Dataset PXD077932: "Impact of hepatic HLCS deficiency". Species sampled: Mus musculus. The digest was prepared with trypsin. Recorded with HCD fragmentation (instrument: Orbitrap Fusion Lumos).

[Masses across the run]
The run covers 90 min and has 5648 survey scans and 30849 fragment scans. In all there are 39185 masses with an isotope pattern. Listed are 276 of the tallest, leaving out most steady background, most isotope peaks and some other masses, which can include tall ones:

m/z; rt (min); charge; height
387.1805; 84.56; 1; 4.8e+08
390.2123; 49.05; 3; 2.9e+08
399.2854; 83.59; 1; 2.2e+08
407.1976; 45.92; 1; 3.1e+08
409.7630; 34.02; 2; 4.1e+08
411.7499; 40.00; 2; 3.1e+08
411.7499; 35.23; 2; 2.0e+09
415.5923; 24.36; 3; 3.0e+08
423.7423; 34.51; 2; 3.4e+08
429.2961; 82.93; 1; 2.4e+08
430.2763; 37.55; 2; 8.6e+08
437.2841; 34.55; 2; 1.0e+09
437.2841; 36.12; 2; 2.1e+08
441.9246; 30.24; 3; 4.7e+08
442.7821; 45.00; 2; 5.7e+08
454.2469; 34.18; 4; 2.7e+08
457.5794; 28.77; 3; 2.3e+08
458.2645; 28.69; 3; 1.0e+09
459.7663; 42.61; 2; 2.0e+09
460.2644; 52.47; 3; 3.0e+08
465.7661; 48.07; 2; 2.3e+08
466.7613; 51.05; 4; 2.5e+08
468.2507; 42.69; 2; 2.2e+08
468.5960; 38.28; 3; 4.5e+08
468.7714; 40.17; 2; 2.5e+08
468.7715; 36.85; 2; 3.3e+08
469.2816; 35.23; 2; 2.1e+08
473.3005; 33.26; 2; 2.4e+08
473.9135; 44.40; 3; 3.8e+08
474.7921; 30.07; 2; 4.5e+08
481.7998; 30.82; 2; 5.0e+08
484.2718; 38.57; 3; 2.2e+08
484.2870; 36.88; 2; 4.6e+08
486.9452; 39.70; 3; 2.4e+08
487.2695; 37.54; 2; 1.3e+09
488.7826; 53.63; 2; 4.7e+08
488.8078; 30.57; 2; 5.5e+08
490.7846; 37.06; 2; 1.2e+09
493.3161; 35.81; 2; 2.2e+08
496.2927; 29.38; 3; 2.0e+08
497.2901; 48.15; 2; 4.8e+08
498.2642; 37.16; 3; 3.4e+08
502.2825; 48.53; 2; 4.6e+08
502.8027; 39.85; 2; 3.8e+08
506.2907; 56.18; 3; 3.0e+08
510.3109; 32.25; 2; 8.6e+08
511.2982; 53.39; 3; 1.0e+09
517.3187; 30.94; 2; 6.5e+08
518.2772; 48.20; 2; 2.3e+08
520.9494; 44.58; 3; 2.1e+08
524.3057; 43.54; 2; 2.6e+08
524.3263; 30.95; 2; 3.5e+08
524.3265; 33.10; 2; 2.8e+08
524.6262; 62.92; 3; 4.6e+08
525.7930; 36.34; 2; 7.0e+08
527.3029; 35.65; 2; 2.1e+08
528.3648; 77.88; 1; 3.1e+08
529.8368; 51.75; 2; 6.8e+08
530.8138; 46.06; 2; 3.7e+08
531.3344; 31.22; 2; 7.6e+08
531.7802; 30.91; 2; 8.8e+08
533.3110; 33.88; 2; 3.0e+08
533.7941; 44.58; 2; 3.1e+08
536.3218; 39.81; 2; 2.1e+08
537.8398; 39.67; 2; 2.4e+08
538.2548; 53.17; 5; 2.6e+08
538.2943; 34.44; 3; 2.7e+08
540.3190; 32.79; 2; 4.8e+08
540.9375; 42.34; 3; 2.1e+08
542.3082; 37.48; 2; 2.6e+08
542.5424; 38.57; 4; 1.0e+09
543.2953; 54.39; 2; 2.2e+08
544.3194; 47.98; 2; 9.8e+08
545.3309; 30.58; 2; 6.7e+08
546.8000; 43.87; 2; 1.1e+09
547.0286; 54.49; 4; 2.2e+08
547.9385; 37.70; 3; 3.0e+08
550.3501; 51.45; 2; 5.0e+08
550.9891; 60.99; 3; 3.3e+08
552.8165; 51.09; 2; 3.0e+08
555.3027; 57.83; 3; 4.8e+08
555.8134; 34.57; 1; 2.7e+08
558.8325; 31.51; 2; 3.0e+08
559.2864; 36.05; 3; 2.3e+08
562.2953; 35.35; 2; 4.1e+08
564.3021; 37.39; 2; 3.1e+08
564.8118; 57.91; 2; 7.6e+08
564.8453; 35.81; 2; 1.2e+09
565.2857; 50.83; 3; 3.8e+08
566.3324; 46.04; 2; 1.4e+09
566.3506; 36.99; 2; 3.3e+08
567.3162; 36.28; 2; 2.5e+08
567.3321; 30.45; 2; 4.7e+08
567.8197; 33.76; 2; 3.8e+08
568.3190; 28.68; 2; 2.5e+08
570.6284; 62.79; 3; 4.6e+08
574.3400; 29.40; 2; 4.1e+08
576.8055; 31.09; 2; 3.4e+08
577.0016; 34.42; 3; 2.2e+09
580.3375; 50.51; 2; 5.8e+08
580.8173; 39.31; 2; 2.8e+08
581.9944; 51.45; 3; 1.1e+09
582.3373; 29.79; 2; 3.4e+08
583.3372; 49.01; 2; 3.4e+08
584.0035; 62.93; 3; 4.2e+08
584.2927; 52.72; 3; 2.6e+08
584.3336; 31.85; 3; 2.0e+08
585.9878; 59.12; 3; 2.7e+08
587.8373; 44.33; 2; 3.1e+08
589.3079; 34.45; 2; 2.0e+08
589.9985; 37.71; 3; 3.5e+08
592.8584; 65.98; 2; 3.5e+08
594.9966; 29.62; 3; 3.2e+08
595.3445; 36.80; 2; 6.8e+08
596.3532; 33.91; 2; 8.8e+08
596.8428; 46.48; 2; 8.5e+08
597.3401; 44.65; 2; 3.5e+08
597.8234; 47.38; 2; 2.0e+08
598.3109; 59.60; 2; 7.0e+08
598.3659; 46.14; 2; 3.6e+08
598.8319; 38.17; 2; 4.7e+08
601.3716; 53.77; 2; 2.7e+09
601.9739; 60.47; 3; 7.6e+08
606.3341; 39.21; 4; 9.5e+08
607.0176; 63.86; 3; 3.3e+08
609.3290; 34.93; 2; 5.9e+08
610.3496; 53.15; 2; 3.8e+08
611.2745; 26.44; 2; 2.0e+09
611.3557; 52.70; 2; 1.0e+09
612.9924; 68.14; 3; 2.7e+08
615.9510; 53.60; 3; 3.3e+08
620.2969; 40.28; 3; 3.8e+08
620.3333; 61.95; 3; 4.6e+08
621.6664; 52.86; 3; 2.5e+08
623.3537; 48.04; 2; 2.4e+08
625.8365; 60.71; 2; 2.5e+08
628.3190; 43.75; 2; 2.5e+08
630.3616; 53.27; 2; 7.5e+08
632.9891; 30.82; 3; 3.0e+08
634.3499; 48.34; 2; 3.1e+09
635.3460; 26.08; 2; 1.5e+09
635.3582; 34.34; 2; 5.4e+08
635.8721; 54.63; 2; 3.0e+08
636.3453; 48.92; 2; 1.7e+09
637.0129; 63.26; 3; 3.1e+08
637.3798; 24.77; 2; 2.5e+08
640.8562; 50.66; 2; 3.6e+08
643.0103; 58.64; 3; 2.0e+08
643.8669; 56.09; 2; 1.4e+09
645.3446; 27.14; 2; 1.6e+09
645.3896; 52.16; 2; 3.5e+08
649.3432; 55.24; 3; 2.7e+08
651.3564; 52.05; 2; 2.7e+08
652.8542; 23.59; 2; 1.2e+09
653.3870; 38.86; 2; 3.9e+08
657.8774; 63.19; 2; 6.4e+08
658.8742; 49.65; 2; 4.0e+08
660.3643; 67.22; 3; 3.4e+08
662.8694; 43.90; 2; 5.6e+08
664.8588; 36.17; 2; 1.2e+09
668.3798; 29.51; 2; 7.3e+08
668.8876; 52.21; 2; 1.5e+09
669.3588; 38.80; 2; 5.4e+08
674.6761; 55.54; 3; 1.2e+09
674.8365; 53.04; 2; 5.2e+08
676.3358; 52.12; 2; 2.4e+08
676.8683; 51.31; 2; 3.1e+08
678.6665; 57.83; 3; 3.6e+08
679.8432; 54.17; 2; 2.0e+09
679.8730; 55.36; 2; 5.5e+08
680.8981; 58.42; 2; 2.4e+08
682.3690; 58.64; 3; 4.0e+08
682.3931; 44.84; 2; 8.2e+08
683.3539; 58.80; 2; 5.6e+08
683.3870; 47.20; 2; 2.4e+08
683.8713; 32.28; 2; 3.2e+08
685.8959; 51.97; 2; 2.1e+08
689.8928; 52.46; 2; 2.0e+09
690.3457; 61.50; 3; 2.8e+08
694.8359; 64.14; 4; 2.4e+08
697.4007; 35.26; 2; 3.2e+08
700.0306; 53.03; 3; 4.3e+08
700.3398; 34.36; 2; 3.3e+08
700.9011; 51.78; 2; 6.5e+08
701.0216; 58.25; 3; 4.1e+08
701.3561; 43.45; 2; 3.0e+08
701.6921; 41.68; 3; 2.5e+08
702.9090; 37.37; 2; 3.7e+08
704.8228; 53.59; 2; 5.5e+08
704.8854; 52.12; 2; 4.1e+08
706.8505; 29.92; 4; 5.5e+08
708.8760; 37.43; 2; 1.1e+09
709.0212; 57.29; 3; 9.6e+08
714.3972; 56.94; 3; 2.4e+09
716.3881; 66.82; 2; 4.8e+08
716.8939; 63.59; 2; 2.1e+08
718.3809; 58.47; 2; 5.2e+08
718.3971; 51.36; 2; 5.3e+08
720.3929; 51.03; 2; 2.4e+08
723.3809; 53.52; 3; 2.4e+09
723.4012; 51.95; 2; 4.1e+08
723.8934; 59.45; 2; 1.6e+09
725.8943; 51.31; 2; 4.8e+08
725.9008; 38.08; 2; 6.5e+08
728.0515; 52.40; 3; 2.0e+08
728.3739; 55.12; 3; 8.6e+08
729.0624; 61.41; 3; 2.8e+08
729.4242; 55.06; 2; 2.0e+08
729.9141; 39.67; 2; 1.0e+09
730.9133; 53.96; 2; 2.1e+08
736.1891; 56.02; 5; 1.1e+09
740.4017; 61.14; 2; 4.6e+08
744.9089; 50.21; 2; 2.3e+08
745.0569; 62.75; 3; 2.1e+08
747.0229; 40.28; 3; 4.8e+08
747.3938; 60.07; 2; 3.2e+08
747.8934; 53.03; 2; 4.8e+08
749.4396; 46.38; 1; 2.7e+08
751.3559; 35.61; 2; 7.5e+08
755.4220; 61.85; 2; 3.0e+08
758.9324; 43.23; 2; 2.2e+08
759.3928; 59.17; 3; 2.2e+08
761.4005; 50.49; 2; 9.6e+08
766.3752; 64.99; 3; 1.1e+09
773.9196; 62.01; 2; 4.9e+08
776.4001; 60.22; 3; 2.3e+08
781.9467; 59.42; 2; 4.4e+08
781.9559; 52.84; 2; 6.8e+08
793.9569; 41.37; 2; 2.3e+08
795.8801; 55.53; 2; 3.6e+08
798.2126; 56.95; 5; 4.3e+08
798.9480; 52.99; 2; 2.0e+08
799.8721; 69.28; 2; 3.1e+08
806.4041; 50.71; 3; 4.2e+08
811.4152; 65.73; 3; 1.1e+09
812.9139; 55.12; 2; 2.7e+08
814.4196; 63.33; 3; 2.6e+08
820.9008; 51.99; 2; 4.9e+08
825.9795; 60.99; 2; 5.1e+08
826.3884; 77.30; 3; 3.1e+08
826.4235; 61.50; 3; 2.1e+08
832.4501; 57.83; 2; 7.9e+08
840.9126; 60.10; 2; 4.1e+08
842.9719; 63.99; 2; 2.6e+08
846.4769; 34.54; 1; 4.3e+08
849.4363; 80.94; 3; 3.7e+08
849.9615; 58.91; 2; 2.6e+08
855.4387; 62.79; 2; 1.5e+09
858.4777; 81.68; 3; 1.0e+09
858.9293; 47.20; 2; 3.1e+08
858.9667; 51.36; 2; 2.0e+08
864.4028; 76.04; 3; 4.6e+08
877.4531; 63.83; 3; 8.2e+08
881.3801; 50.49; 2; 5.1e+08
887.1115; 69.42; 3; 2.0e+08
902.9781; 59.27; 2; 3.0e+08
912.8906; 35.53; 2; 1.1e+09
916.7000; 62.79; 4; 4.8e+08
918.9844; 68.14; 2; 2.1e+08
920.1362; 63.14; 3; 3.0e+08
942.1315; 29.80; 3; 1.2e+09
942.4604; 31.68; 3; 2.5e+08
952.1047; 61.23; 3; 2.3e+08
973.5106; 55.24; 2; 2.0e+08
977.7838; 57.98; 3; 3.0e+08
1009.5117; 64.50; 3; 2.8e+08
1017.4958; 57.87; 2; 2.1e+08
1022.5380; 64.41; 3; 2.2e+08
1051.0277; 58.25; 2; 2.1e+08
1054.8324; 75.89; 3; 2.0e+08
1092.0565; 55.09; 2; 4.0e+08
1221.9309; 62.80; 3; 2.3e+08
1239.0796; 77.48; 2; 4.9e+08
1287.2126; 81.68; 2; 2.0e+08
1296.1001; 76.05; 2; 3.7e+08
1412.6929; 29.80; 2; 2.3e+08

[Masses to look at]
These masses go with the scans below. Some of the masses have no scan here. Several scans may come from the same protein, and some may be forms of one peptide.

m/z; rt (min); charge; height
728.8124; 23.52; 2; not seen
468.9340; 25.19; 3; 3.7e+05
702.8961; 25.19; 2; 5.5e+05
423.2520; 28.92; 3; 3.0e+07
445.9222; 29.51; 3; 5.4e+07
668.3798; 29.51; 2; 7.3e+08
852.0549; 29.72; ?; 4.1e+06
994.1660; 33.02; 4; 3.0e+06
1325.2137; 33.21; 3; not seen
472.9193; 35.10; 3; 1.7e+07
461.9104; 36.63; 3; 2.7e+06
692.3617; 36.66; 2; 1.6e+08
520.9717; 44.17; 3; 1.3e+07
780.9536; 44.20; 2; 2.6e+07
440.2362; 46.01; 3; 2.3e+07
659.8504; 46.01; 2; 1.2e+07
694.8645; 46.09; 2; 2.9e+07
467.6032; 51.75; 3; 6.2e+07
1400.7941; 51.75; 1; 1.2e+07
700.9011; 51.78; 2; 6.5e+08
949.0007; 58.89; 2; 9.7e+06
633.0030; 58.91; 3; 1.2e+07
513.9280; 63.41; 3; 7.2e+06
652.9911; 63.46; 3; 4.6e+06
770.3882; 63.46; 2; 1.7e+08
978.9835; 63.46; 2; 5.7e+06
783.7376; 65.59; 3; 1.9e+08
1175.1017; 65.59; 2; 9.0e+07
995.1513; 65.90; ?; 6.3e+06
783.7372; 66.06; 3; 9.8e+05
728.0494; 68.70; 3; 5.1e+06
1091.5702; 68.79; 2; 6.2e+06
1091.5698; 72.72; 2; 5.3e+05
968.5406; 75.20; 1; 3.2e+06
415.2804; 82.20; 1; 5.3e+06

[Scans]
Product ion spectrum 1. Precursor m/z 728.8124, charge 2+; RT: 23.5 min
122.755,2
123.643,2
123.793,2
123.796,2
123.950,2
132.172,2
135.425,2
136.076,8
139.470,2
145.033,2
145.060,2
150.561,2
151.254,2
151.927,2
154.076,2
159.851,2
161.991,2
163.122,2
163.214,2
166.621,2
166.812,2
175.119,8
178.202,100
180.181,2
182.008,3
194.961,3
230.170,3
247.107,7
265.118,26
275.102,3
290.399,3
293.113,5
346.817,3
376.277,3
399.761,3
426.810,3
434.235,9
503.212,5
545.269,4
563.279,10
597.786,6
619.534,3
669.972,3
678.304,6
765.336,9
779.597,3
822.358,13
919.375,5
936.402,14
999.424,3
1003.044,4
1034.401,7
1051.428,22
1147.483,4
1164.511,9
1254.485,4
First choice: no reliable match

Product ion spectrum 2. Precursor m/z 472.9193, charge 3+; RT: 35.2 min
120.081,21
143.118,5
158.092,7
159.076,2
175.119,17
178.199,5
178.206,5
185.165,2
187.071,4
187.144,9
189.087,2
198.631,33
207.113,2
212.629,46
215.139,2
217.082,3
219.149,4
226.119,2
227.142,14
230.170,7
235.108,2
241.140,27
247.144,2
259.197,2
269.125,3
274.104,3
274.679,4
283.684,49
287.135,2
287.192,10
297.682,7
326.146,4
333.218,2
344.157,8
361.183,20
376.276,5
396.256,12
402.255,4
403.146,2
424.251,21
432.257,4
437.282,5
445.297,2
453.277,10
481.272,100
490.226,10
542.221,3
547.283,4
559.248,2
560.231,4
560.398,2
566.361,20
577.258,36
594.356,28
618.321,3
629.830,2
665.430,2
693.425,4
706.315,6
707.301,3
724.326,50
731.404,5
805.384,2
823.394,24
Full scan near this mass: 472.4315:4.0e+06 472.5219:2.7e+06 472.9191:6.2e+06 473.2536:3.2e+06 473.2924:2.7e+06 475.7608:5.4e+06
First choice: [TMT6plex]-GHGIVFSEGER (prob. 99%)
What each peak is:
120.081,immonium F
158.092,y1-NH3
159.076,int(EG-CO)
175.119,y1
187.071,int(EG)
189.087,int(SE-CO)
207.113,int(FS-CO)
212.629,b2(2+)
217.082,int(SE)
219.149,int(VF-CO)
230.170,cleaved tag
235.108,int(FS)
241.140,b3(2+)
247.144,int(VF)
259.197,a1
274.104,int(SEG)
287.135,y2-NH3
287.192,b1
297.682,b4(2+)
344.157,y3-NH3
361.183,y3
396.256,a2
403.146,int(SEGE)
424.251,b2
453.277,a3
481.272,b3
490.226,y4
559.248,y5-H2O
560.231,y5-NH3
566.361,a4
577.258,y5
594.356,b4
665.430,a5
693.425,b5
706.315,y6-H2O
707.301,y6-NH3
724.326,y6
805.384,y7-H2O
823.394,y7

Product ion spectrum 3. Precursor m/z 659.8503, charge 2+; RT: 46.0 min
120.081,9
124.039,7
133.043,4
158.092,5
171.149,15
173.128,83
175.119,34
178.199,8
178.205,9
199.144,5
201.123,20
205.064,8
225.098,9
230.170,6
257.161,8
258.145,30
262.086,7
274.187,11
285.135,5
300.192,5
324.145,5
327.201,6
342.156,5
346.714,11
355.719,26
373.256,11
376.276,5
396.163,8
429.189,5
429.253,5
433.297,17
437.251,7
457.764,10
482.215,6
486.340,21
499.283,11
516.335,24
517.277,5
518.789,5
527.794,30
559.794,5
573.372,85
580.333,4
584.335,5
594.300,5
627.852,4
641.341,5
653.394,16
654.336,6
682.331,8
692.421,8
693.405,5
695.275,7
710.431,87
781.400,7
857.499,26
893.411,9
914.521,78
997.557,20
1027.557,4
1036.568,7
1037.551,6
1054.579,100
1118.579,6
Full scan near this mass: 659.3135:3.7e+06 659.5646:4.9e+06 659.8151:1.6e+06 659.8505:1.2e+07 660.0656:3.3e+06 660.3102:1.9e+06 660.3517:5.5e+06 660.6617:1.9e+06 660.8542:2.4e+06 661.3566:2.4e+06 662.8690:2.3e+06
First choice: SLGM[Oxidation]GFHSLVVR (prob. 99%)
What each peak is:
120.081,immonium F
158.092,y1-NH3
171.149,int(VV-CO)
173.128,a2
175.119,y1
199.144,int(VV)
201.123,b2
205.064,int(GM[Oxidation])
225.098,int(HS)
257.161,y2-NH3
258.145,b3
262.086,int(GM[Oxidation]G)
274.187,y2
285.135,int(FH)
300.192,int(SLV)
342.156,int(GFH)
346.714,y6-H2O(2+)
355.719,y6(2+)
373.256,y3
429.189,int(GFHS)
429.253,y7(2+)
437.251,int(HSLV)
457.764,y8(2+)
486.340,y4
527.794,y10-CH4SO(2+)
559.794,y10(2+)
573.372,y5
627.852,precursor-CH4SO(2+)
682.331,b7-CH4SO
692.421,y6-H2O
693.405,y6-NH3
710.431,y6
857.499,y7
914.521,y8
997.557,y9-CH4SO
1054.579,y10-CH4SO
1118.579,y10

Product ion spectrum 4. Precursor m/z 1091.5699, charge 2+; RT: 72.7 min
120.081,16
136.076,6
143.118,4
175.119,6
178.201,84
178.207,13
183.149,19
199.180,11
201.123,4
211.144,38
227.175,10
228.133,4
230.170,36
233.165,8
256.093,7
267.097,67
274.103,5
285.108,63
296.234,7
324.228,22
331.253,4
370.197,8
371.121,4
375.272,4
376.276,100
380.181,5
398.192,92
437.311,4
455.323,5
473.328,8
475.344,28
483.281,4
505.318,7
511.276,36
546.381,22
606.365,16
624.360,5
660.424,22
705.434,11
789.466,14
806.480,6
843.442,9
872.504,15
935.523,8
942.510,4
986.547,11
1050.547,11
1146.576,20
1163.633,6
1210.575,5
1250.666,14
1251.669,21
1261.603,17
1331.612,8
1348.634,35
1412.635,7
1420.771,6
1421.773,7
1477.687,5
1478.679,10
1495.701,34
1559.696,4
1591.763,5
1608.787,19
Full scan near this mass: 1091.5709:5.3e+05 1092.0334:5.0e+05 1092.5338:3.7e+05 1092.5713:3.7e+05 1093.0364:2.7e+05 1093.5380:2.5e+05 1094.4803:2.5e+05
First choice: LFDDGTLGISLDETVTEK[TMT6plex] (prob. 99%)
What each peak is:
120.081,immonium F
230.170,cleaved tag
233.165,a2
256.093,int(DGT-H2O)
274.103,int(DGT)
376.276,y1
505.318,y2
606.365,y3
705.434,y4
806.480,y5
935.523,y6
1050.547,y7
1163.633,y8
1250.666,y9
1251.669,y9+i
1420.771,y11
1421.773,y11+i

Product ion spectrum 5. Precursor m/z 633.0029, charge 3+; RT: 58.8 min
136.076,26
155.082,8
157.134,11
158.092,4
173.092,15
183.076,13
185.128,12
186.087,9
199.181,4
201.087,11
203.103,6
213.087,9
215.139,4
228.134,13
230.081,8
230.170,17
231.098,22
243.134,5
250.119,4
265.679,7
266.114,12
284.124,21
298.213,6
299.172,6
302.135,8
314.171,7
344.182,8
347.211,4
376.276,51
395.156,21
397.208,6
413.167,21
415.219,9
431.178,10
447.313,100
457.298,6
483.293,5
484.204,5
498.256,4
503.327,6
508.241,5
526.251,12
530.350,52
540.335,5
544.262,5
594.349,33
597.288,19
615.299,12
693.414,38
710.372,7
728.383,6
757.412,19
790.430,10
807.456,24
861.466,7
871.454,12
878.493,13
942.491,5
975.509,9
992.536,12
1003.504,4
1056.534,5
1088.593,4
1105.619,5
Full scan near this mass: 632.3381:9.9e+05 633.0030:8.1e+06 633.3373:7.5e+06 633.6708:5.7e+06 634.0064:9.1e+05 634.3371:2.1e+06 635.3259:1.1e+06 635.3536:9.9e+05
First choice: EATEIAILNANYM[Oxidation]AK[TMT6plex] (prob. 99%)
What each peak is:
136.076,immonium Y
157.134,int(IA-CO)
158.092,int(NA-CO)
173.092,a2
183.076,b2-H2O
185.128,int(IA)
186.087,int(NA)
201.087,b2
203.103,int(TE-CO)
213.087,int(TE-H2O)
215.139,int(EI-CO)
228.134,int(LN)
230.170,cleaved tag
231.098,int(TE)
243.134,int(EI)
284.124,b3-H2O
298.213,int(IAI)
299.172,int(LNA)
302.135,b3
314.171,int(EIA)
344.182,int(TEI)
376.276,y1
413.167,b4-H2O
415.219,int(ATEI)
431.178,b4
447.313,y2
526.251,b5-H2O
530.350,y3-CH4SO
544.262,b5
594.349,y3
597.288,b6-H2O
615.299,b6
693.414,y4-CH4SO
710.372,b7-H2O
728.383,b7
757.412,y4
807.456,y5-CH4SO
871.454,y5
878.493,y6-CH4SO
942.491,y6
992.536,y7-CH4SO
1056.534,y7
1105.619,y8-CH4SO

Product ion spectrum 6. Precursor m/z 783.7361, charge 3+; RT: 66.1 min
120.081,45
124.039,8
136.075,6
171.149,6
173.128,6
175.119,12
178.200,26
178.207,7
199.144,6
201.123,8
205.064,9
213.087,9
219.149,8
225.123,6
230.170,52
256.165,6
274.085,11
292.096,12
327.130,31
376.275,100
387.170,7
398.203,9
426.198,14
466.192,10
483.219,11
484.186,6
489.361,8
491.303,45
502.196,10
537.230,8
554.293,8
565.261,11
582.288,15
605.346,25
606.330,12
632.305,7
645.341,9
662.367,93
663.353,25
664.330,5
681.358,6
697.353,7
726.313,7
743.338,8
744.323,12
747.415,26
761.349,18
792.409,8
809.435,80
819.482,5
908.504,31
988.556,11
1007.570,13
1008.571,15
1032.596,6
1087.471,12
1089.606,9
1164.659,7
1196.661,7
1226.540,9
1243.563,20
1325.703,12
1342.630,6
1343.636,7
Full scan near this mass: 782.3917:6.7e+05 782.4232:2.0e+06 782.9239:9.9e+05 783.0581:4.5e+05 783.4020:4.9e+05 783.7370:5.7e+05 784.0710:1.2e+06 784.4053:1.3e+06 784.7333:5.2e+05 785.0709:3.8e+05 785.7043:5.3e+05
First choice: GM[Oxidation]SLNLEPDNVGVVVFGNDK[TMT6plex] (prob. 99%)
What each peak is:
120.081,immonium F
171.149,int(VV-CO)
173.128,int(SL-CO)
199.144,int(VV)
201.123,int(SL)
205.064,b2
213.087,int(PD)
230.170,cleaved tag
256.165,int(VGV)
274.085,b3-H2O
292.096,b3
327.130,int(PDN)
376.275,y1
387.170,b4-H2O
426.198,int(PDNV)
483.219,int(PDNVG)
491.303,y2
502.196,b5-NH3
582.288,int(PDNVGV)
605.346,y3
632.305,b6
645.341,y4-NH3
662.367,y4
697.353,b7-CH4SO
743.338,b7-H2O
744.323,b7-NH3
761.349,b7
792.409,y5-NH3
809.435,y5
908.504,y6
1007.570,y7
1008.571,y7+i
1087.471,b10
1089.606,y8-NH3
1226.540,b12-NH3
1243.563,b12
1342.630,b13
1343.636,b13+i

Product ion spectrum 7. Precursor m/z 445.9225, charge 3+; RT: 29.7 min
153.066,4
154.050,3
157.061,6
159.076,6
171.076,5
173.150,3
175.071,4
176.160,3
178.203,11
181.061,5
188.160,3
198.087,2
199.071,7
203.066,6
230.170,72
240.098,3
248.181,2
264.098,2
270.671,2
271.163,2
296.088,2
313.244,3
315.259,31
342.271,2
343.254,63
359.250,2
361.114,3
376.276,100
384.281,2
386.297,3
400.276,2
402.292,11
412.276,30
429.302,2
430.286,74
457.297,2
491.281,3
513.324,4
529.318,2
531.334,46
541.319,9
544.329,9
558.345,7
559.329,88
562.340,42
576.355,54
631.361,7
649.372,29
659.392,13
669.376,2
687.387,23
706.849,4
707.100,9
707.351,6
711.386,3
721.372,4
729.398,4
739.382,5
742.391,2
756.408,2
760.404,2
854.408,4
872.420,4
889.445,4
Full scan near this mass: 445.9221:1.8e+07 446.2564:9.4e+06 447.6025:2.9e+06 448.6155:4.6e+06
First choice: [TMT6plex]-ISEQSDAK[TMT6plex] (prob. 99%)
What each peak is:
175.071,int(SD-CO)
203.066,int(SD)
230.170,cleaved tag
315.259,a1
343.254,b1
359.250,y1-NH3
376.276,y1
402.292,a2
412.276,b2-H2O
429.302,y2-H2O
430.286,b2
531.334,a3
541.319,b3-H2O
544.329,y3-H2O
559.329,b3
562.340,y3
631.361,y4-H2O
649.372,y4
659.392,a4
669.376,b4-H2O
687.387,b4
756.408,b5-H2O
760.404,y5-NH3
872.420,b6-NH3
889.445,b6

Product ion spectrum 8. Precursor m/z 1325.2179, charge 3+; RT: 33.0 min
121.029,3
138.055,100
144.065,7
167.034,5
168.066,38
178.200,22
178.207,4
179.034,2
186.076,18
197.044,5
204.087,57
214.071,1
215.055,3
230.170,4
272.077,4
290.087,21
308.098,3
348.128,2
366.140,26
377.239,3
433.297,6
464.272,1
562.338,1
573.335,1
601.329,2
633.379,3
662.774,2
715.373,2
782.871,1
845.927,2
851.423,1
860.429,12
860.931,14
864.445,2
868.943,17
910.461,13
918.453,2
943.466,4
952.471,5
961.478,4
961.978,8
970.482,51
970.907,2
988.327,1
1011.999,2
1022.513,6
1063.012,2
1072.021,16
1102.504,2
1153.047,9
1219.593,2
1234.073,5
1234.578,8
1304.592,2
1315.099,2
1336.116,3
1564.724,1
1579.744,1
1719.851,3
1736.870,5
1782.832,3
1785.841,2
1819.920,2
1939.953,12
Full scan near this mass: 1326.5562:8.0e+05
First choice: [TMT6plex]-FSHN[Glycan:HexNAc4Hex5NeuGc2]GTC[Carbamidomethyl]AAEGK[TMT6plex] (prob. 90%)
What each peak is:
138.055,oxonium HexNAc fragment
144.065,oxonium HexNAc fragment
168.066,oxonium HexNAc-2H2O
186.076,oxonium HexNAc-H2O
204.087,oxonium HexNAc
230.170,cleaved tag
290.087,oxonium NeuGc-H2O
308.098,oxonium NeuGc
366.140,oxonium HexHexNAc
377.239,b1
433.297,y2
464.272,b2
562.338,y3
573.335,a3
601.329,b3
633.379,y4
715.373,b4
864.445,y6
868.943,Y0(2+)
970.482,Y1(2+)
1022.513,y8
1072.021,Y2(2+)
1153.047,Y3(2+)
1234.073,Y4(2+)
1234.578,Y4(2+)+i
1304.592,b10
1315.099,Y5(2+)
1736.870,Y0
1939.953,Y1

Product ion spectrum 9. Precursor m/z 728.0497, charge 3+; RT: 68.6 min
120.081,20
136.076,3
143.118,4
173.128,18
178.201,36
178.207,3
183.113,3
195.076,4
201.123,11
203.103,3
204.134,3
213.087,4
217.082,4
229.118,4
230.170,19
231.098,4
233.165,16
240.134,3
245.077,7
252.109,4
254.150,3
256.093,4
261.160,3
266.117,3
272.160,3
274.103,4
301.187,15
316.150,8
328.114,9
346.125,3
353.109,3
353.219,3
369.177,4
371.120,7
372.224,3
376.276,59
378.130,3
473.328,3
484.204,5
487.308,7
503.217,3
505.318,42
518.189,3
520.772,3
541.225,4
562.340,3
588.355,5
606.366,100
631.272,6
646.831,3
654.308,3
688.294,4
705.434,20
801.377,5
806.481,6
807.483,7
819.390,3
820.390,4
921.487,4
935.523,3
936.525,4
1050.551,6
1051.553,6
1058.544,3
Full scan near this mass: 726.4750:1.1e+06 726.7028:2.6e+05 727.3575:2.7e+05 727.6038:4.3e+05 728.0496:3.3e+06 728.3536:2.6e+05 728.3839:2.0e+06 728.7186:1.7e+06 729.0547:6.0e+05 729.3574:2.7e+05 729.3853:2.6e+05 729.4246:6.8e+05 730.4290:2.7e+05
Same neutral mass as scan 4, at another charge, but 4 min earlier. Shared peaks include that scan's y1, y2, y3, y4, y5, y6 and y7.
First choice: LFDDGTLGISLDETVTEK[TMT6plex] (prob. 99%)
What each peak is:
120.081,immonium F
173.128,int(IS-CO)
183.113,int(IS-H2O)
201.123,int(IS)
203.103,int(ET-CO)
213.087,int(ET-H2O)
217.082,int(DE-CO)
229.118,int(LD)
230.170,cleaved tag
231.098,int(ET)
233.165,a2
245.077,int(DE)
254.150,int(GTL-H2O)
256.093,int(DGT-H2O)
261.160,b2
272.160,int(GTL)
274.103,int(DGT)
316.150,int(SLD)
328.114,int(DET-H2O)
346.125,int(DET)
353.219,y4(2+)
376.276,y1
378.130,int(FDD)
487.308,y2-H2O
505.318,y2
588.355,y3-H2O
606.366,y3
631.272,b6-H2O
705.434,y4
801.377,b8-H2O
806.481,y5
819.390,b8
820.390,b8+i
935.523,y6
1050.551,y7
1051.553,y7+i

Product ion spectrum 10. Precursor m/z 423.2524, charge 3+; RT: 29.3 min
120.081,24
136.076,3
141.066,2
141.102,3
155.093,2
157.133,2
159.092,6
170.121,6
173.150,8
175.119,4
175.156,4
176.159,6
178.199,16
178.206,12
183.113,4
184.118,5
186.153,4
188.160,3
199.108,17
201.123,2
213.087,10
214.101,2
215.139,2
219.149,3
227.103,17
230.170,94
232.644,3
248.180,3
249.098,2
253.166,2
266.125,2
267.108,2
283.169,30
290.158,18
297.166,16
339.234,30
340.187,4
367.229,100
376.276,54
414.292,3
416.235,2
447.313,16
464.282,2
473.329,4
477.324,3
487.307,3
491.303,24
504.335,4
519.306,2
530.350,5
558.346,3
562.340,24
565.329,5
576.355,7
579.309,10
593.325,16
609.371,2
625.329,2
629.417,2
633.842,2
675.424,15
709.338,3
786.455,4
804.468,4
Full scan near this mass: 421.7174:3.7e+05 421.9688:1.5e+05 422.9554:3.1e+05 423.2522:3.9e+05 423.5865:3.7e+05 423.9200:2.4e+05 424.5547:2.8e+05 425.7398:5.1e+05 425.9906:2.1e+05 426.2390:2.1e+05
First choice: [TMT6plex]-HPELADK[TMT6plex] (prob. 70%) or [TMT6plex]-HPDIEAK[TMT6plex] (prob. 10%) or [TMT6plex]-HPEVQ[Deamidated]AK[TMT6plex] (prob. 5%) or none of these (prob. 15%)
What each peak is, taking the likeliest candidate:
184.118,b1(2+)
199.108,int(PE-CO)
227.103,int(PE)
230.170,cleaved tag
232.644,b2(2+)
297.166,b3(2+)
339.234,a1
340.187,int(PEL)
367.229,b1
376.276,y1
464.282,b2
491.303,y2
562.340,y3
565.329,a3
593.325,b3
675.424,y4
786.455,y5-H2O
804.468,y5

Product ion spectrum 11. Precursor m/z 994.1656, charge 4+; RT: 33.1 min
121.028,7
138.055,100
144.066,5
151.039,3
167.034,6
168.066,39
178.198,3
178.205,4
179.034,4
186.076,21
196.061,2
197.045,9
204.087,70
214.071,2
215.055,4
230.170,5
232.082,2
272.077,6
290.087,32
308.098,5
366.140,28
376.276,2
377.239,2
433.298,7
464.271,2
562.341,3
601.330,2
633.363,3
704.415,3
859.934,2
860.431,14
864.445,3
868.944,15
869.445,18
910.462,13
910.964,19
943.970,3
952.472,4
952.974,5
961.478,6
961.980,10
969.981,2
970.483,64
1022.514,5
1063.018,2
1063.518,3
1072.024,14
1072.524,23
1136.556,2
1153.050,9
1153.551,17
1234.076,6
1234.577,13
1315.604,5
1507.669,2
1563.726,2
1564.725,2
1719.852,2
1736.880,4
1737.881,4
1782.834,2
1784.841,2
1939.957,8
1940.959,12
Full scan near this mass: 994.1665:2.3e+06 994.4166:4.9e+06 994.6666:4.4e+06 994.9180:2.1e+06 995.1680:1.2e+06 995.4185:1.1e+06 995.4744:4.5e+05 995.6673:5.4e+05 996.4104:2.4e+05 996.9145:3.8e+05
First choice: [TMT6plex]-FSHN[Glycan:HexNAc4Hex5NeuGc2]GTC[Carbamidomethyl]AAEGK[TMT6plex] (prob. 90%)
What each peak is:
138.055,oxonium HexNAc fragment
144.066,oxonium HexNAc fragment
168.066,oxonium HexNAc-2H2O
186.076,oxonium HexNAc-H2O
204.087,oxonium HexNAc
230.170,cleaved tag
290.087,oxonium NeuGc-H2O
308.098,oxonium NeuGc
366.140,oxonium HexHexNAc
376.276,y1
377.239,b1
433.298,y2
464.271,b2
562.341,y3
601.330,b3
704.415,y5
864.445,y6
868.944,Y0(2+)
869.445,Y0(2+)+i
970.483,Y1(2+)
1022.514,y8
1072.024,Y2(2+)
1072.524,Y2(2+)+i
1136.556,y9
1153.050,Y3(2+)
1153.551,Y3(2+)+i
1234.076,Y4(2+)
1234.577,Y4(2+)+i
1736.880,Y0
1737.881,Y0+i
1939.957,Y1
1940.959,Y1+i

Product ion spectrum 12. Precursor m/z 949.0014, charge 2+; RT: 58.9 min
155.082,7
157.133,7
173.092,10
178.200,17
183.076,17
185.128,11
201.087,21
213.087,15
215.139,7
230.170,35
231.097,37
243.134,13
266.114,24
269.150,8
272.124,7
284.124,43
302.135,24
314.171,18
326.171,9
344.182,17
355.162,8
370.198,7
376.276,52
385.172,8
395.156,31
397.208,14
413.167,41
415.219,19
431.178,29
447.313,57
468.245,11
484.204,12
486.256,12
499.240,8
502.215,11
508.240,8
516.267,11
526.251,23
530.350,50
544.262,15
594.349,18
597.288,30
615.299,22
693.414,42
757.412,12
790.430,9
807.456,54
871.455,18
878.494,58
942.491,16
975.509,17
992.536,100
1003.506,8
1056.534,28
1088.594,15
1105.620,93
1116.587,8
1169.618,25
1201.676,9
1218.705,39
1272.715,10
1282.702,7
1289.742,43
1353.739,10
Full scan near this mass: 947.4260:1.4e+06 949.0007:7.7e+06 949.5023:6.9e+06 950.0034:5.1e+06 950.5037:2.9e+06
Same neutral mass as scan 5, at another charge and at about the same time. The peaks in common include scan 5's b6, y1, y2, y3, y4, y5, y6 and y7.
First choice: EATEIAILNANYM[Oxidation]AK[TMT6plex] (prob. 99%)
What each peak is:
173.092,a2
183.076,b2-H2O
201.087,b2
230.170,cleaved tag
284.124,b3-H2O
302.135,b3
314.171,int(EIA)
326.171,int(TEI-H2O)
344.182,int(TEI)
376.276,y1
413.167,b4-H2O
415.219,int(ATEI)
431.178,b4
447.313,y2
516.267,a5
526.251,b5-H2O
530.350,y3-CH4SO
544.262,b5
594.349,y3
597.288,b6-H2O
615.299,b6
693.414,y4-CH4SO
757.412,y4
807.456,y5-CH4SO
871.455,y5
878.494,y6-CH4SO
942.491,y6
992.536,y7-CH4SO
1056.534,y7
1105.620,y8-CH4SO
1169.618,y8
1218.705,y9-CH4SO
1282.702,y9
1289.742,y10-CH4SO
1353.739,y10

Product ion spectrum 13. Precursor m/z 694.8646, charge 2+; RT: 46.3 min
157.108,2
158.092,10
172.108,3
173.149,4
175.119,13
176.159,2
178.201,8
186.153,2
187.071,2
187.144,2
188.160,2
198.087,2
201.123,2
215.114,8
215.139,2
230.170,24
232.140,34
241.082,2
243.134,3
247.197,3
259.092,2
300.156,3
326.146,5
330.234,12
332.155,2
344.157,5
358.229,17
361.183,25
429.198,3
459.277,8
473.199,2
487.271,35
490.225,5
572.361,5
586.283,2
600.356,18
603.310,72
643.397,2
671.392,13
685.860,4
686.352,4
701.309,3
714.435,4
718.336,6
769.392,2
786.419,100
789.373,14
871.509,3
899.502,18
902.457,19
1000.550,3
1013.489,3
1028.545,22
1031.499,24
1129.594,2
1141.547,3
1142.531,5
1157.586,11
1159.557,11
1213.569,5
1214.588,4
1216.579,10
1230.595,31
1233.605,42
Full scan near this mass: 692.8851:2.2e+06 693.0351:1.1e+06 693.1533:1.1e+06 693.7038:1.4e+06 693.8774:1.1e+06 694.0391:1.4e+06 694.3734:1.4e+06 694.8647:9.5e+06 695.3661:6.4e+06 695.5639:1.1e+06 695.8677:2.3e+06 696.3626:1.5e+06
First choice: [TMT6plex]-QEIADIEEGR (prob. 99%)
What each peak is:
157.108,y1-H2O
158.092,y1-NH3
175.119,y1
187.071,int(AD)
215.114,y2-NH3
215.139,int(EI-CO)
230.170,cleaved tag
232.140,y2
241.082,int(EE-H2O)
243.134,int(EI)
259.092,int(EE)
300.156,int(IAD)
330.234,a1
344.157,y3-NH3
358.229,b1
361.183,y3
429.198,int(EIAD)
459.277,a2
473.199,y4-NH3
487.271,b2
490.225,y4
572.361,a3
586.283,y5-NH3
600.356,b3
603.310,y5
643.397,a4
671.392,b4
685.860,precursor-H2O(2+)
686.352,precursor-NH3(2+)
701.309,y6-NH3
718.336,y6
769.392,b5-NH3
786.419,b5
789.373,y7
871.509,a6
899.502,b6
902.457,y8
1000.550,a7
1013.489,y9-H2O
1028.545,b7
1031.499,y9
1129.594,a8
1157.586,b8

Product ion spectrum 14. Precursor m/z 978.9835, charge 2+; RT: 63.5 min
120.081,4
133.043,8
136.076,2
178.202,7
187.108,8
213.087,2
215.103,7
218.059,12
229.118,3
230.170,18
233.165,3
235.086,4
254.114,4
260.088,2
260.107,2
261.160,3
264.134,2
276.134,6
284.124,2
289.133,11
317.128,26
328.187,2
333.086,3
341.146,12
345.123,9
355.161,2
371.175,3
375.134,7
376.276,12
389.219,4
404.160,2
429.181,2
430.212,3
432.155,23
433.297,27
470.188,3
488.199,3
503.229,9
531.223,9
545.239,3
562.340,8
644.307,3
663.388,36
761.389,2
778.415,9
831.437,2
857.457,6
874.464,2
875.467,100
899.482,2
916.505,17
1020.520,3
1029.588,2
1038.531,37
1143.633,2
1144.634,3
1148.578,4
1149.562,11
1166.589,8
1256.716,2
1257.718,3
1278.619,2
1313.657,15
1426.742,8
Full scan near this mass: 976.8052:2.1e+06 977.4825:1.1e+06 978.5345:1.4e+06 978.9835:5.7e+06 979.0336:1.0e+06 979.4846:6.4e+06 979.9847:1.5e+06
First choice: DVC[Carbamidomethyl]GVLFQYPDTEGK[TMT6plex] (prob. 99%)
What each peak is:
120.081,immonium F
133.043,immonium C(cam)
136.076,immonium Y
187.108,a2
213.087,int(PD)
215.103,b2
218.059,int(C[Carbamidomethyl]G)
230.170,cleaved tag
233.165,int(LF-CO)
260.107,int(VC[Carbamidomethyl])
261.160,int(LF)
276.134,int(FQ)
317.128,int(VC[Carbamidomethyl]G)
375.134,b3
376.276,y1
389.219,int(LFQ)
404.160,a4
430.212,int(C[Carbamidomethyl]GVL)
432.155,b4
433.297,y2
503.229,a5
531.223,b5
562.340,y3
644.307,b6
663.388,y4
761.389,y5-NH3
778.415,y5
857.457,y6-H2O
875.467,y6
1020.520,y7-H2O
1038.531,y7
1148.578,y8-H2O
1149.562,y8-NH3
1166.589,y8
1313.657,y9
1426.742,y10

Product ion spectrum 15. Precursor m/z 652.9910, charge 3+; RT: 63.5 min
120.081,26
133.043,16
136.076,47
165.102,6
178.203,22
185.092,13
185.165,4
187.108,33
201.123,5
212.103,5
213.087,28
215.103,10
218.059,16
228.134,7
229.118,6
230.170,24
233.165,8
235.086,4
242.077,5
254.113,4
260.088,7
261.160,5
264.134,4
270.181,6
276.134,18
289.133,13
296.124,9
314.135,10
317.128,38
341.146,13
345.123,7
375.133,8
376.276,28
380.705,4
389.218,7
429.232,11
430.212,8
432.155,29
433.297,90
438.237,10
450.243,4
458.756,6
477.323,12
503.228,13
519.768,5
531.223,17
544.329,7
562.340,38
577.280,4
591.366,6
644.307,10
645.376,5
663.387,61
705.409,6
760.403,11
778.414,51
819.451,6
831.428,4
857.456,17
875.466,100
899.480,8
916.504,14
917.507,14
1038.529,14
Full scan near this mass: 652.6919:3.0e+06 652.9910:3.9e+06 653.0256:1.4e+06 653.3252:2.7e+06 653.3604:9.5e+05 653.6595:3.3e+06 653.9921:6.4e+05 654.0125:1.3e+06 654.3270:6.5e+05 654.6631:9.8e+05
The same neutral mass as scan 14, in a different charge state and at about the same time. The peaks in common include scan 14's b6, y1, y2, y3, y4, y5, y6 and y7.
First choice: DVC[Carbamidomethyl]GVLFQYPDTEGK[TMT6plex] (prob. 99%)
What each peak is:
120.081,immonium F
133.043,immonium C(cam)
136.076,immonium Y
185.092,int(PD-CO)
187.108,a2
213.087,int(PD)
215.103,b2
218.059,int(C[Carbamidomethyl]G)
230.170,cleaved tag
233.165,int(LF-CO)
261.160,int(LF)
270.181,int(GVL)
276.134,int(FQ)
296.124,int(PDT-H2O)
314.135,int(PDT)
317.128,int(VC[Carbamidomethyl]G)
375.133,b3
376.276,y1
380.705,y5-H2O(2+)
389.218,int(LFQ)
429.232,y6-H2O(2+)
430.212,int(C[Carbamidomethyl]GVL)
432.155,b4
433.297,y2
438.237,y6(2+)
503.228,a5
519.768,y7(2+)
531.223,b5
544.329,y3-H2O
562.340,y3
644.307,b6
645.376,y4-H2O
663.387,y4
760.403,y5-H2O
778.414,y5
857.456,y6-H2O
875.466,y6
1038.529,y7

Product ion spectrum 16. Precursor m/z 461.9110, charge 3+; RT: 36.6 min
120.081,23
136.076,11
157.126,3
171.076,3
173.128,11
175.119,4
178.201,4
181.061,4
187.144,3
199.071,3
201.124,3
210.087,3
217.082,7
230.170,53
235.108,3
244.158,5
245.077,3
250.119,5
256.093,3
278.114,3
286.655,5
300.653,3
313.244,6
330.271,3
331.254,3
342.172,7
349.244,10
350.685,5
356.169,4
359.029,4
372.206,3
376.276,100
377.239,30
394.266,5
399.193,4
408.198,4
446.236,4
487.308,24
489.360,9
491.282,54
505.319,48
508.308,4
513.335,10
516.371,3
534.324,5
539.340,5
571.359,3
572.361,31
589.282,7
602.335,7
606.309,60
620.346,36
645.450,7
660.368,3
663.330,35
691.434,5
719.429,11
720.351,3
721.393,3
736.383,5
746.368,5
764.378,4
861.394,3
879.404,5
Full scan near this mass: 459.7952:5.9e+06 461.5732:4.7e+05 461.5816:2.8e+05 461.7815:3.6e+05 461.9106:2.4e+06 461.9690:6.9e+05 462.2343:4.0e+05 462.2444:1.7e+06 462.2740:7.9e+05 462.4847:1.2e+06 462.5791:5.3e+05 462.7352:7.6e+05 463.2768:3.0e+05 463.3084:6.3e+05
First choice: [TMT6plex]-FNDGTDEK[TMT6plex] (prob. 99%)
What each peak is:
120.081,immonium F
199.071,int(TD-H2O)
217.082,int(TD)
230.170,cleaved tag
244.158,y2-H2O(2+)
245.077,int(DE)
349.244,a1
376.276,y1
377.239,b1
487.308,y2-H2O
491.282,b2
505.319,y2
589.282,b3-NH3
602.335,y3-H2O
606.309,b3
620.346,y3
663.330,b4
721.393,y4
736.383,a5
746.368,b5-H2O
764.378,b5
861.394,b6-H2O
879.404,b6

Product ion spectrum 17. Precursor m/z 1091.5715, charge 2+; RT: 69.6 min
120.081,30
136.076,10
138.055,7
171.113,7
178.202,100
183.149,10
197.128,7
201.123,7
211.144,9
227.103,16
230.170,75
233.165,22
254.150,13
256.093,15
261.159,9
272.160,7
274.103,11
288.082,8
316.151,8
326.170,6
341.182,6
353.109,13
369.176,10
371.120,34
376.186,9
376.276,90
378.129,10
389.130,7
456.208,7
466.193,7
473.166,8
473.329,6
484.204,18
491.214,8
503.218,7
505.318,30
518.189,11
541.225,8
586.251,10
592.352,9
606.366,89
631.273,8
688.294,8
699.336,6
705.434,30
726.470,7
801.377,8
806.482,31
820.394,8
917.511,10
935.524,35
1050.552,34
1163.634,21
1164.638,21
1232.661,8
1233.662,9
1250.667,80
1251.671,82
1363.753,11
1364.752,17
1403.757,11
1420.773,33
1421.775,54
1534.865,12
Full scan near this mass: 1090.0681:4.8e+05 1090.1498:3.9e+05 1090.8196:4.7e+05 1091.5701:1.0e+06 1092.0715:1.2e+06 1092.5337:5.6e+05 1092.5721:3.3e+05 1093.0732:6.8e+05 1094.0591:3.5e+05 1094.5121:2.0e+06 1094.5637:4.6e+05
The same neutral mass as scan 9, in a different charge state. Shared peaks include scan 9's b2, y1, y2, y3, y4, y5, y6 and y7.
First choice: LFDDGTLGISLDETVTEK[TMT6plex] (prob. 99%)
What each peak is:
120.081,immonium F
171.113,int(LG)
201.123,int(IS)
230.170,cleaved tag
233.165,a2
254.150,int(GTL-H2O)
256.093,int(DGT-H2O)
261.159,b2
272.160,int(GTL)
274.103,int(DGT)
288.082,int(DDG)
316.151,int(SLD)
376.186,b3
376.276,y1
378.129,int(FDD)
389.130,int(DDGT)
491.214,b4
505.318,y2
606.366,y3
631.273,b6-H2O
705.434,y4
801.377,b8-H2O
806.482,y5
917.511,y6-H2O
935.524,y6
1050.552,y7
1163.634,y8
1164.638,y8+i
1232.661,y9-H2O
1233.662,y9-H2O+i
1250.667,y9
1251.671,y9+i
1363.753,y10
1364.752,y10+i
1403.757,y11-NH3
1420.773,y11
1421.775,y11+i

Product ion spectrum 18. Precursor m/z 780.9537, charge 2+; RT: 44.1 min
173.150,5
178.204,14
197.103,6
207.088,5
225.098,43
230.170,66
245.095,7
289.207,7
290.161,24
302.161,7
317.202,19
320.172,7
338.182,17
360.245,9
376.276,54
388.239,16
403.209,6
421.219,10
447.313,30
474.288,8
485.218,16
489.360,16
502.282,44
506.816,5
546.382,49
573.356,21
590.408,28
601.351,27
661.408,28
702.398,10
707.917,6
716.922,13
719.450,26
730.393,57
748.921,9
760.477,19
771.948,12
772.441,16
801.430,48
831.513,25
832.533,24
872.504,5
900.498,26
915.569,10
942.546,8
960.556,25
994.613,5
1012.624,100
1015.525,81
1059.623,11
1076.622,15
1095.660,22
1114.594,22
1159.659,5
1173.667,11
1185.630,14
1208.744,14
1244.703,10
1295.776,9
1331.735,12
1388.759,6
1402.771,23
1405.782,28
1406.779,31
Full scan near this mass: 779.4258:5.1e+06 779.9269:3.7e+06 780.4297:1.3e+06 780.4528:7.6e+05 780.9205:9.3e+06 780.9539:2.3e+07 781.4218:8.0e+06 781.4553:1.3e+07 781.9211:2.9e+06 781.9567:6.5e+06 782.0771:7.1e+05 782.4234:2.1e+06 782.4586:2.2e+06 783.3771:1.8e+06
First choice: [TMT6plex]-SANVEAVDVAK[TMT6plex] (prob. 99%)
What each peak is:
230.170,cleaved tag
289.207,a1
317.202,b1
360.245,a2
376.276,y1
388.239,b2
447.313,y2
474.288,a3
502.282,b3
546.382,y3
573.356,a4
601.351,b4
661.408,y4
702.398,a5
730.393,b5
760.477,y5
771.948,precursor-H2O(2+)
772.441,precursor-NH3(2+)
801.430,b6
831.513,y6
872.504,a7
900.498,b7
942.546,y7-H2O
960.556,y7
1015.525,b8
1059.623,y8
1114.594,b9
1173.667,y9
1185.630,b10
1244.703,y10

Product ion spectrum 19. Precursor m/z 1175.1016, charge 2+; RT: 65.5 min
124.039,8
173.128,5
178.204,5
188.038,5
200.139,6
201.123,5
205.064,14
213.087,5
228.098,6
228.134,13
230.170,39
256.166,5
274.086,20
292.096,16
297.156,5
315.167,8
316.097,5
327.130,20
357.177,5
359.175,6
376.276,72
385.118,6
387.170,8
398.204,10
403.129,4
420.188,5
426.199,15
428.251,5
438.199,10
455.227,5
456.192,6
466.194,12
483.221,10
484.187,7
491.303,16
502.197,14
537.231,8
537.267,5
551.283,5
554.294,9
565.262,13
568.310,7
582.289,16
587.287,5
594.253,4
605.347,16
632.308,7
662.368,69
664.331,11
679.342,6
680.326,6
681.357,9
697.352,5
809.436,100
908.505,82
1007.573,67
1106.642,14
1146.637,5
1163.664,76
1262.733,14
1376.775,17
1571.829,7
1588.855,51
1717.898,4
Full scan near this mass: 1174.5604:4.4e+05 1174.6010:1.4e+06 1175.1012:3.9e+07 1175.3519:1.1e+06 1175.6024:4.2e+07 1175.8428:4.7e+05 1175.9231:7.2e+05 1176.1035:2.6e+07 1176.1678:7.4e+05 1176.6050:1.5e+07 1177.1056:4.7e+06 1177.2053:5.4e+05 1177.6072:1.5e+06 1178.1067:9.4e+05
Same neutral mass as scan 6, in a different charge state. Shared peaks include that scan's b6, y1, y2, y3, y4, y5, y6 and y7.
First choice: GM[Oxidation]SLNLEPDNVGVVVFGNDK[TMT6plex] (prob. 99%)
What each peak is:
173.128,int(SL-CO)
200.139,int(LN-CO)
201.123,int(SL)
205.064,b2
213.087,int(PD)
228.098,b3-CH4SO
228.134,int(LN)
230.170,cleaved tag
256.166,int(VGV)
274.086,b3-H2O
292.096,b3
297.156,int(SLN-H2O)
315.167,int(SLN)
327.130,int(PDN)
357.177,int(NLE)
376.276,y1
387.170,b4-H2O
426.199,int(PDNV)
428.251,int(SLNL)
455.227,b5-CH4SO
483.221,int(PDNVG)
491.303,y2
502.197,b5-NH3
568.310,b6-CH4SO
582.289,int(PDNVGV)
605.347,y3
632.308,b6
662.368,y4
697.352,b7-CH4SO
809.436,y5
908.505,y6
1007.573,y7
1106.642,y8
1146.637,y9-NH3
1163.664,y9
1262.733,y10
1376.775,y11
1571.829,y13-NH3
1588.855,y13
1717.898,y14

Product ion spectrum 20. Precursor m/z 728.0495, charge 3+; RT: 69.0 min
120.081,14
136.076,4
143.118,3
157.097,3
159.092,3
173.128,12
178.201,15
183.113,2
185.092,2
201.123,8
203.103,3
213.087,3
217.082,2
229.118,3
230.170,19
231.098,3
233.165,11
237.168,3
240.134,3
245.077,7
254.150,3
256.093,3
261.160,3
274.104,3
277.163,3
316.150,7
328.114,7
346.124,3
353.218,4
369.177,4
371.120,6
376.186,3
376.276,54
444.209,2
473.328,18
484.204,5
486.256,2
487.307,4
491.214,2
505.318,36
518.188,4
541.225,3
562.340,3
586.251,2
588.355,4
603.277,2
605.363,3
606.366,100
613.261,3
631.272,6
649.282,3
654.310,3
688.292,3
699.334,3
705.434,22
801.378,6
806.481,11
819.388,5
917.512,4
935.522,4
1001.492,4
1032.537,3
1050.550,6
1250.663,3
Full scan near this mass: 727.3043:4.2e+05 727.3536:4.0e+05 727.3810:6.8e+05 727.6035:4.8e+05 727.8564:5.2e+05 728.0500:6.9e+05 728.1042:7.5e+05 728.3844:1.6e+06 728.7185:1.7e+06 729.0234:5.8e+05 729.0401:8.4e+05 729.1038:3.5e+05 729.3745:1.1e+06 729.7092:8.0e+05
The same precursor as scan 9 and at about the same time. Recurring here: that scan's y1, y2, y3, y4, y4(2+), y5, y6 and y7.
First choice: LFDDGTLGISLDETVTEK[TMT6plex] (prob. 99%)
What each peak is:
120.081,immonium F
173.128,int(IS-CO)
183.113,int(IS-H2O)
201.123,int(IS)
203.103,int(ET-CO)
213.087,int(ET-H2O)
217.082,int(DE-CO)
229.118,int(LD)
230.170,cleaved tag
231.098,int(ET)
233.165,a2
245.077,int(DE)
256.093,int(DGT-H2O)
261.160,b2
274.104,int(DGT)
316.150,int(SLD)
328.114,int(DET-H2O)
346.124,int(DET)
353.218,y4(2+)
376.186,b3
376.276,y1
487.307,y2-H2O
491.214,b4
505.318,y2
588.355,y3-H2O
606.366,y3
631.272,b6-H2O
649.282,b6
705.434,y4
801.378,b8-H2O
806.481,y5
819.388,b8
917.512,y6-H2O
935.522,y6
1001.492,b10-H2O
1032.537,y7-H2O
1050.550,y7
1250.663,y9

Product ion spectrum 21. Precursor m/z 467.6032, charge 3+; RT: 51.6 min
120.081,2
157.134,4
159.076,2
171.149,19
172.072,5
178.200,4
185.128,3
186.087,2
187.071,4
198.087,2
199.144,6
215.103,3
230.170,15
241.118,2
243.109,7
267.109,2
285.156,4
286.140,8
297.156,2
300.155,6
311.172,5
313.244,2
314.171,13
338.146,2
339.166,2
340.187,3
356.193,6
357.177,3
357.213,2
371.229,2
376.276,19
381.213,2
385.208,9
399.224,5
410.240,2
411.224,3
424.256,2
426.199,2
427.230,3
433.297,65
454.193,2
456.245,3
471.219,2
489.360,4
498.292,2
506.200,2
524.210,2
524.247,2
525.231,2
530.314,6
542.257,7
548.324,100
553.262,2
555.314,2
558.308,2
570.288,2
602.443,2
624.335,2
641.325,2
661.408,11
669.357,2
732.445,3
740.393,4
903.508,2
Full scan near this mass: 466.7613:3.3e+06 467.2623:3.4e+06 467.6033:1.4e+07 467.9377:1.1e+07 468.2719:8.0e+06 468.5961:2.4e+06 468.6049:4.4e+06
First choice: VVDALGNAIDGK[TMT6plex] (prob. 99%)
What each peak is:
157.134,int(AL-CO)
159.076,int(DA-CO)
171.149,a2
172.072,int(GN)
185.128,int(AL)
186.087,int(NA)
187.071,int(DA)
199.144,b2
215.103,int(VD)
230.170,cleaved tag
243.109,int(GNA)
285.156,int(LGN)
286.140,int(VDA)
300.155,int(DAL)
314.171,b3
356.193,int(ALGN)
357.177,int(DALG)
357.213,a4
376.276,y1
385.208,b4
399.224,int(VDAL)
433.297,y2
498.292,b5
530.314,y3-H2O
548.324,y3
555.314,b6
661.408,y4
669.357,b7
732.445,y5
740.393,b8
903.508,y7

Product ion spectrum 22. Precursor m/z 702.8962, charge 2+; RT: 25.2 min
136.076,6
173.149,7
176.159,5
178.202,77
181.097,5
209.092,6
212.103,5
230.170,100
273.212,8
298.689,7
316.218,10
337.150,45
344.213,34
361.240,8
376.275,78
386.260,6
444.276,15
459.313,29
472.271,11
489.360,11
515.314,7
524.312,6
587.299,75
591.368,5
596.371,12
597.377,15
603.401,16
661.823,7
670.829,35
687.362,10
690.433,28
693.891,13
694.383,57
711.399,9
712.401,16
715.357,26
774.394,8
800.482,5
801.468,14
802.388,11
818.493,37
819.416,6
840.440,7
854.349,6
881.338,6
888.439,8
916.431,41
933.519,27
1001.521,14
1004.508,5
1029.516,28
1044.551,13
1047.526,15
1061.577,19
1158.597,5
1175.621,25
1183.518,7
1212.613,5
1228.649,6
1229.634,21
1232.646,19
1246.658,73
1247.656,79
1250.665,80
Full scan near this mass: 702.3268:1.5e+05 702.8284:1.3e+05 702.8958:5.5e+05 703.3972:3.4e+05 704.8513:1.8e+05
First choice: [TMT6plex]-NQDQSNLK[TMT6plex] (prob. 99%)
What each peak is:
230.170,cleaved tag
316.218,a1
344.213,b1
376.275,y1
444.276,a2
472.271,b2
489.360,y2
587.299,b3
603.401,y3
687.362,a4
690.433,y4
693.891,precursor-H2O(2+)
694.383,precursor-NH3(2+)
715.357,b4
774.394,a5
800.482,y5-H2O
801.468,y5-NH3
802.388,b5
818.493,y5
888.439,a6
916.431,b6
933.519,y6
1001.521,a7
1029.516,b7
1044.551,y7-NH3
1061.577,y7

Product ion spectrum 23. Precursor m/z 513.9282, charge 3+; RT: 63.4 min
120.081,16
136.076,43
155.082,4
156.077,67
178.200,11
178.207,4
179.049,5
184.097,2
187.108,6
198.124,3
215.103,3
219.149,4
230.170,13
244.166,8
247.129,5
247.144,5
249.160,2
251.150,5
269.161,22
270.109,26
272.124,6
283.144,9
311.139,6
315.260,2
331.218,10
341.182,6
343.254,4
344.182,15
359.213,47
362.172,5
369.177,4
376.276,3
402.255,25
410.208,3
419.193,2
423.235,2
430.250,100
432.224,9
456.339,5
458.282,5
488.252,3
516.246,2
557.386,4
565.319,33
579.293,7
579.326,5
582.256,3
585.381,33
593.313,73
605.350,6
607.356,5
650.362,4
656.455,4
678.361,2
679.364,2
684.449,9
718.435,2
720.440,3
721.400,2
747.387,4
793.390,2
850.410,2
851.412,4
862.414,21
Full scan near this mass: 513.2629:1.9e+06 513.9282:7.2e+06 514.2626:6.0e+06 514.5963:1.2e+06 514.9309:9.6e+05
First choice: [TMT6plex]-EAYPGDVFYLH (prob. 99%)
What each peak is:
120.081,immonium F
136.076,immonium Y
155.082,int(PG)
156.077,y1
187.108,int(DV-CO)
215.103,int(DV)
219.149,int(VF-CO)
230.170,cleaved tag
247.144,int(VF)
251.150,y2-H2O
269.161,y2
270.109,int(PGD)
272.124,int(GDV)
283.144,int(FY-CO)
311.139,int(FY)
331.218,a1
359.213,b1
362.172,int(DVF)
369.177,int(PGDV)
402.255,a2
410.208,int(VFY)
419.193,int(GDVF)
430.250,b2
432.224,y3
516.246,int(PGDVF)
565.319,a3
579.293,y4
593.313,b3
678.361,y5
747.387,b5
793.390,y6
850.410,y7
862.414,b6

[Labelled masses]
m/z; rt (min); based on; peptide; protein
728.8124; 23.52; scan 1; unassigned; -
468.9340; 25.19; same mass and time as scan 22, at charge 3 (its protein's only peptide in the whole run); [TMT6plex]-NQDQSNLK[TMT6plex]; Pgm2 (rests on one peptide)
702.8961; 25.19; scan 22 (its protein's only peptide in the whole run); [TMT6plex]-NQDQSNLK[TMT6plex]; Pgm2 (rests on one peptide)
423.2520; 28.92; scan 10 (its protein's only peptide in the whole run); [TMT6plex]-HPELADK[TMT6plex] (uncertain); Rps10, if the peptide is right (rests on one peptide)
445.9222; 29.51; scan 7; [TMT6plex]-ISEQSDAK[TMT6plex]; Atp5f1a
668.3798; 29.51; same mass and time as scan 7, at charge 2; [TMT6plex]-ISEQSDAK[TMT6plex]; Atp5f1a
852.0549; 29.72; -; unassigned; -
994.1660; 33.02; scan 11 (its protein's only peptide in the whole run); [TMT6plex]-FSHN[Glycan:HexNAc4Hex5NeuGc2]GTC[Carbamidomethyl]AAEGK[TMT6plex]; Cfi (rests on one peptide)
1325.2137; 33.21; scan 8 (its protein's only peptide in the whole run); [TMT6plex]-FSHN[Glycan:HexNAc4Hex5NeuGc2]GTC[Carbamidomethyl]AAEGK[TMT6plex]; Cfi (rests on one peptide)
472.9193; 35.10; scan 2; [TMT6plex]-GHGIVFSEGER; Cyp2c23
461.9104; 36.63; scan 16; [TMT6plex]-FNDGTDEK[TMT6plex]; Atp5f1a
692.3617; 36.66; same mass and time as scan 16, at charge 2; [TMT6plex]-FNDGTDEK[TMT6plex]; Atp5f1a
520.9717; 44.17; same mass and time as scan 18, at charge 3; [TMT6plex]-SANVEAVDVAK[TMT6plex]; Gldc
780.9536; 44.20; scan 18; [TMT6plex]-SANVEAVDVAK[TMT6plex]; Gldc
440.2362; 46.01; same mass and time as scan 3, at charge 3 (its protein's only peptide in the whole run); SLGM[Oxidation]GFHSLVVR; Slco1b2 (rests on one peptide)
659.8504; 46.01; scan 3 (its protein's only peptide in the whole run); SLGM[Oxidation]GFHSLVVR; Slco1b2 (rests on one peptide)
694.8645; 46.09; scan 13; [TMT6plex]-QEIADIEEGR; Gldc
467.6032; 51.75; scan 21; VVDALGNAIDGK[TMT6plex]; Atp5f1a
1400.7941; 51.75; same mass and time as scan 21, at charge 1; VVDALGNAIDGK[TMT6plex]; Atp5f1a
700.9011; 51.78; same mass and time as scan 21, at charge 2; VVDALGNAIDGK[TMT6plex]; Atp5f1a
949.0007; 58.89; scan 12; EATEIAILNANYM[Oxidation]AK[TMT6plex]; Gldc
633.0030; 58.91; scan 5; EATEIAILNANYM[Oxidation]AK[TMT6plex]; Gldc
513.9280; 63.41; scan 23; [TMT6plex]-EAYPGDVFYLH; Atp5f1a
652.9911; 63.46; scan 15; DVC[Carbamidomethyl]GVLFQYPDTEGK[TMT6plex]; Gldc
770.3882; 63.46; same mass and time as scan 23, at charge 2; [TMT6plex]-EAYPGDVFYLH; Atp5f1a
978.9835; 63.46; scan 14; DVC[Carbamidomethyl]GVLFQYPDTEGK[TMT6plex]; Gldc
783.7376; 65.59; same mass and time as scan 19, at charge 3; GM[Oxidation]SLNLEPDNVGVVVFGNDK[TMT6plex]; Atp5f1a
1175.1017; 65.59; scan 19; GM[Oxidation]SLNLEPDNVGVVVFGNDK[TMT6plex]; Atp5f1a
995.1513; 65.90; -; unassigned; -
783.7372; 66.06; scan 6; GM[Oxidation]SLNLEPDNVGVVVFGNDK[TMT6plex]; Atp5f1a
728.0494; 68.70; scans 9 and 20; LFDDGTLGISLDETVTEK[TMT6plex]; Gldc
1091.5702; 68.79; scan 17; LFDDGTLGISLDETVTEK[TMT6plex]; Gldc
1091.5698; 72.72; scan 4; LFDDGTLGISLDETVTEK[TMT6plex]; Gldc
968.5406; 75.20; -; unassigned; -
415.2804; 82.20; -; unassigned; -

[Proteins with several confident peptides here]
- Scans 4, 5, 9, 12, 13, 14, 15, 17, 18 and 20: 5 peptides of Glycine dehydrogenase (decarboxylating), mitochondrial (Gldc, Q91W43). These scans cover residues 263-277, 467-484, 833-847, 878-888 and 933-942 of its 1025 residues.
- Scans 6, 7, 16, 19, 21 and 23: 5 peptides of ATP synthase F(1) complex subunit alpha, mitochondrial (Atp5f1a, Q03265). These scans cover residues 104-123, 150-161, 232-239, 335-345 and 532-539 of its 553 residues.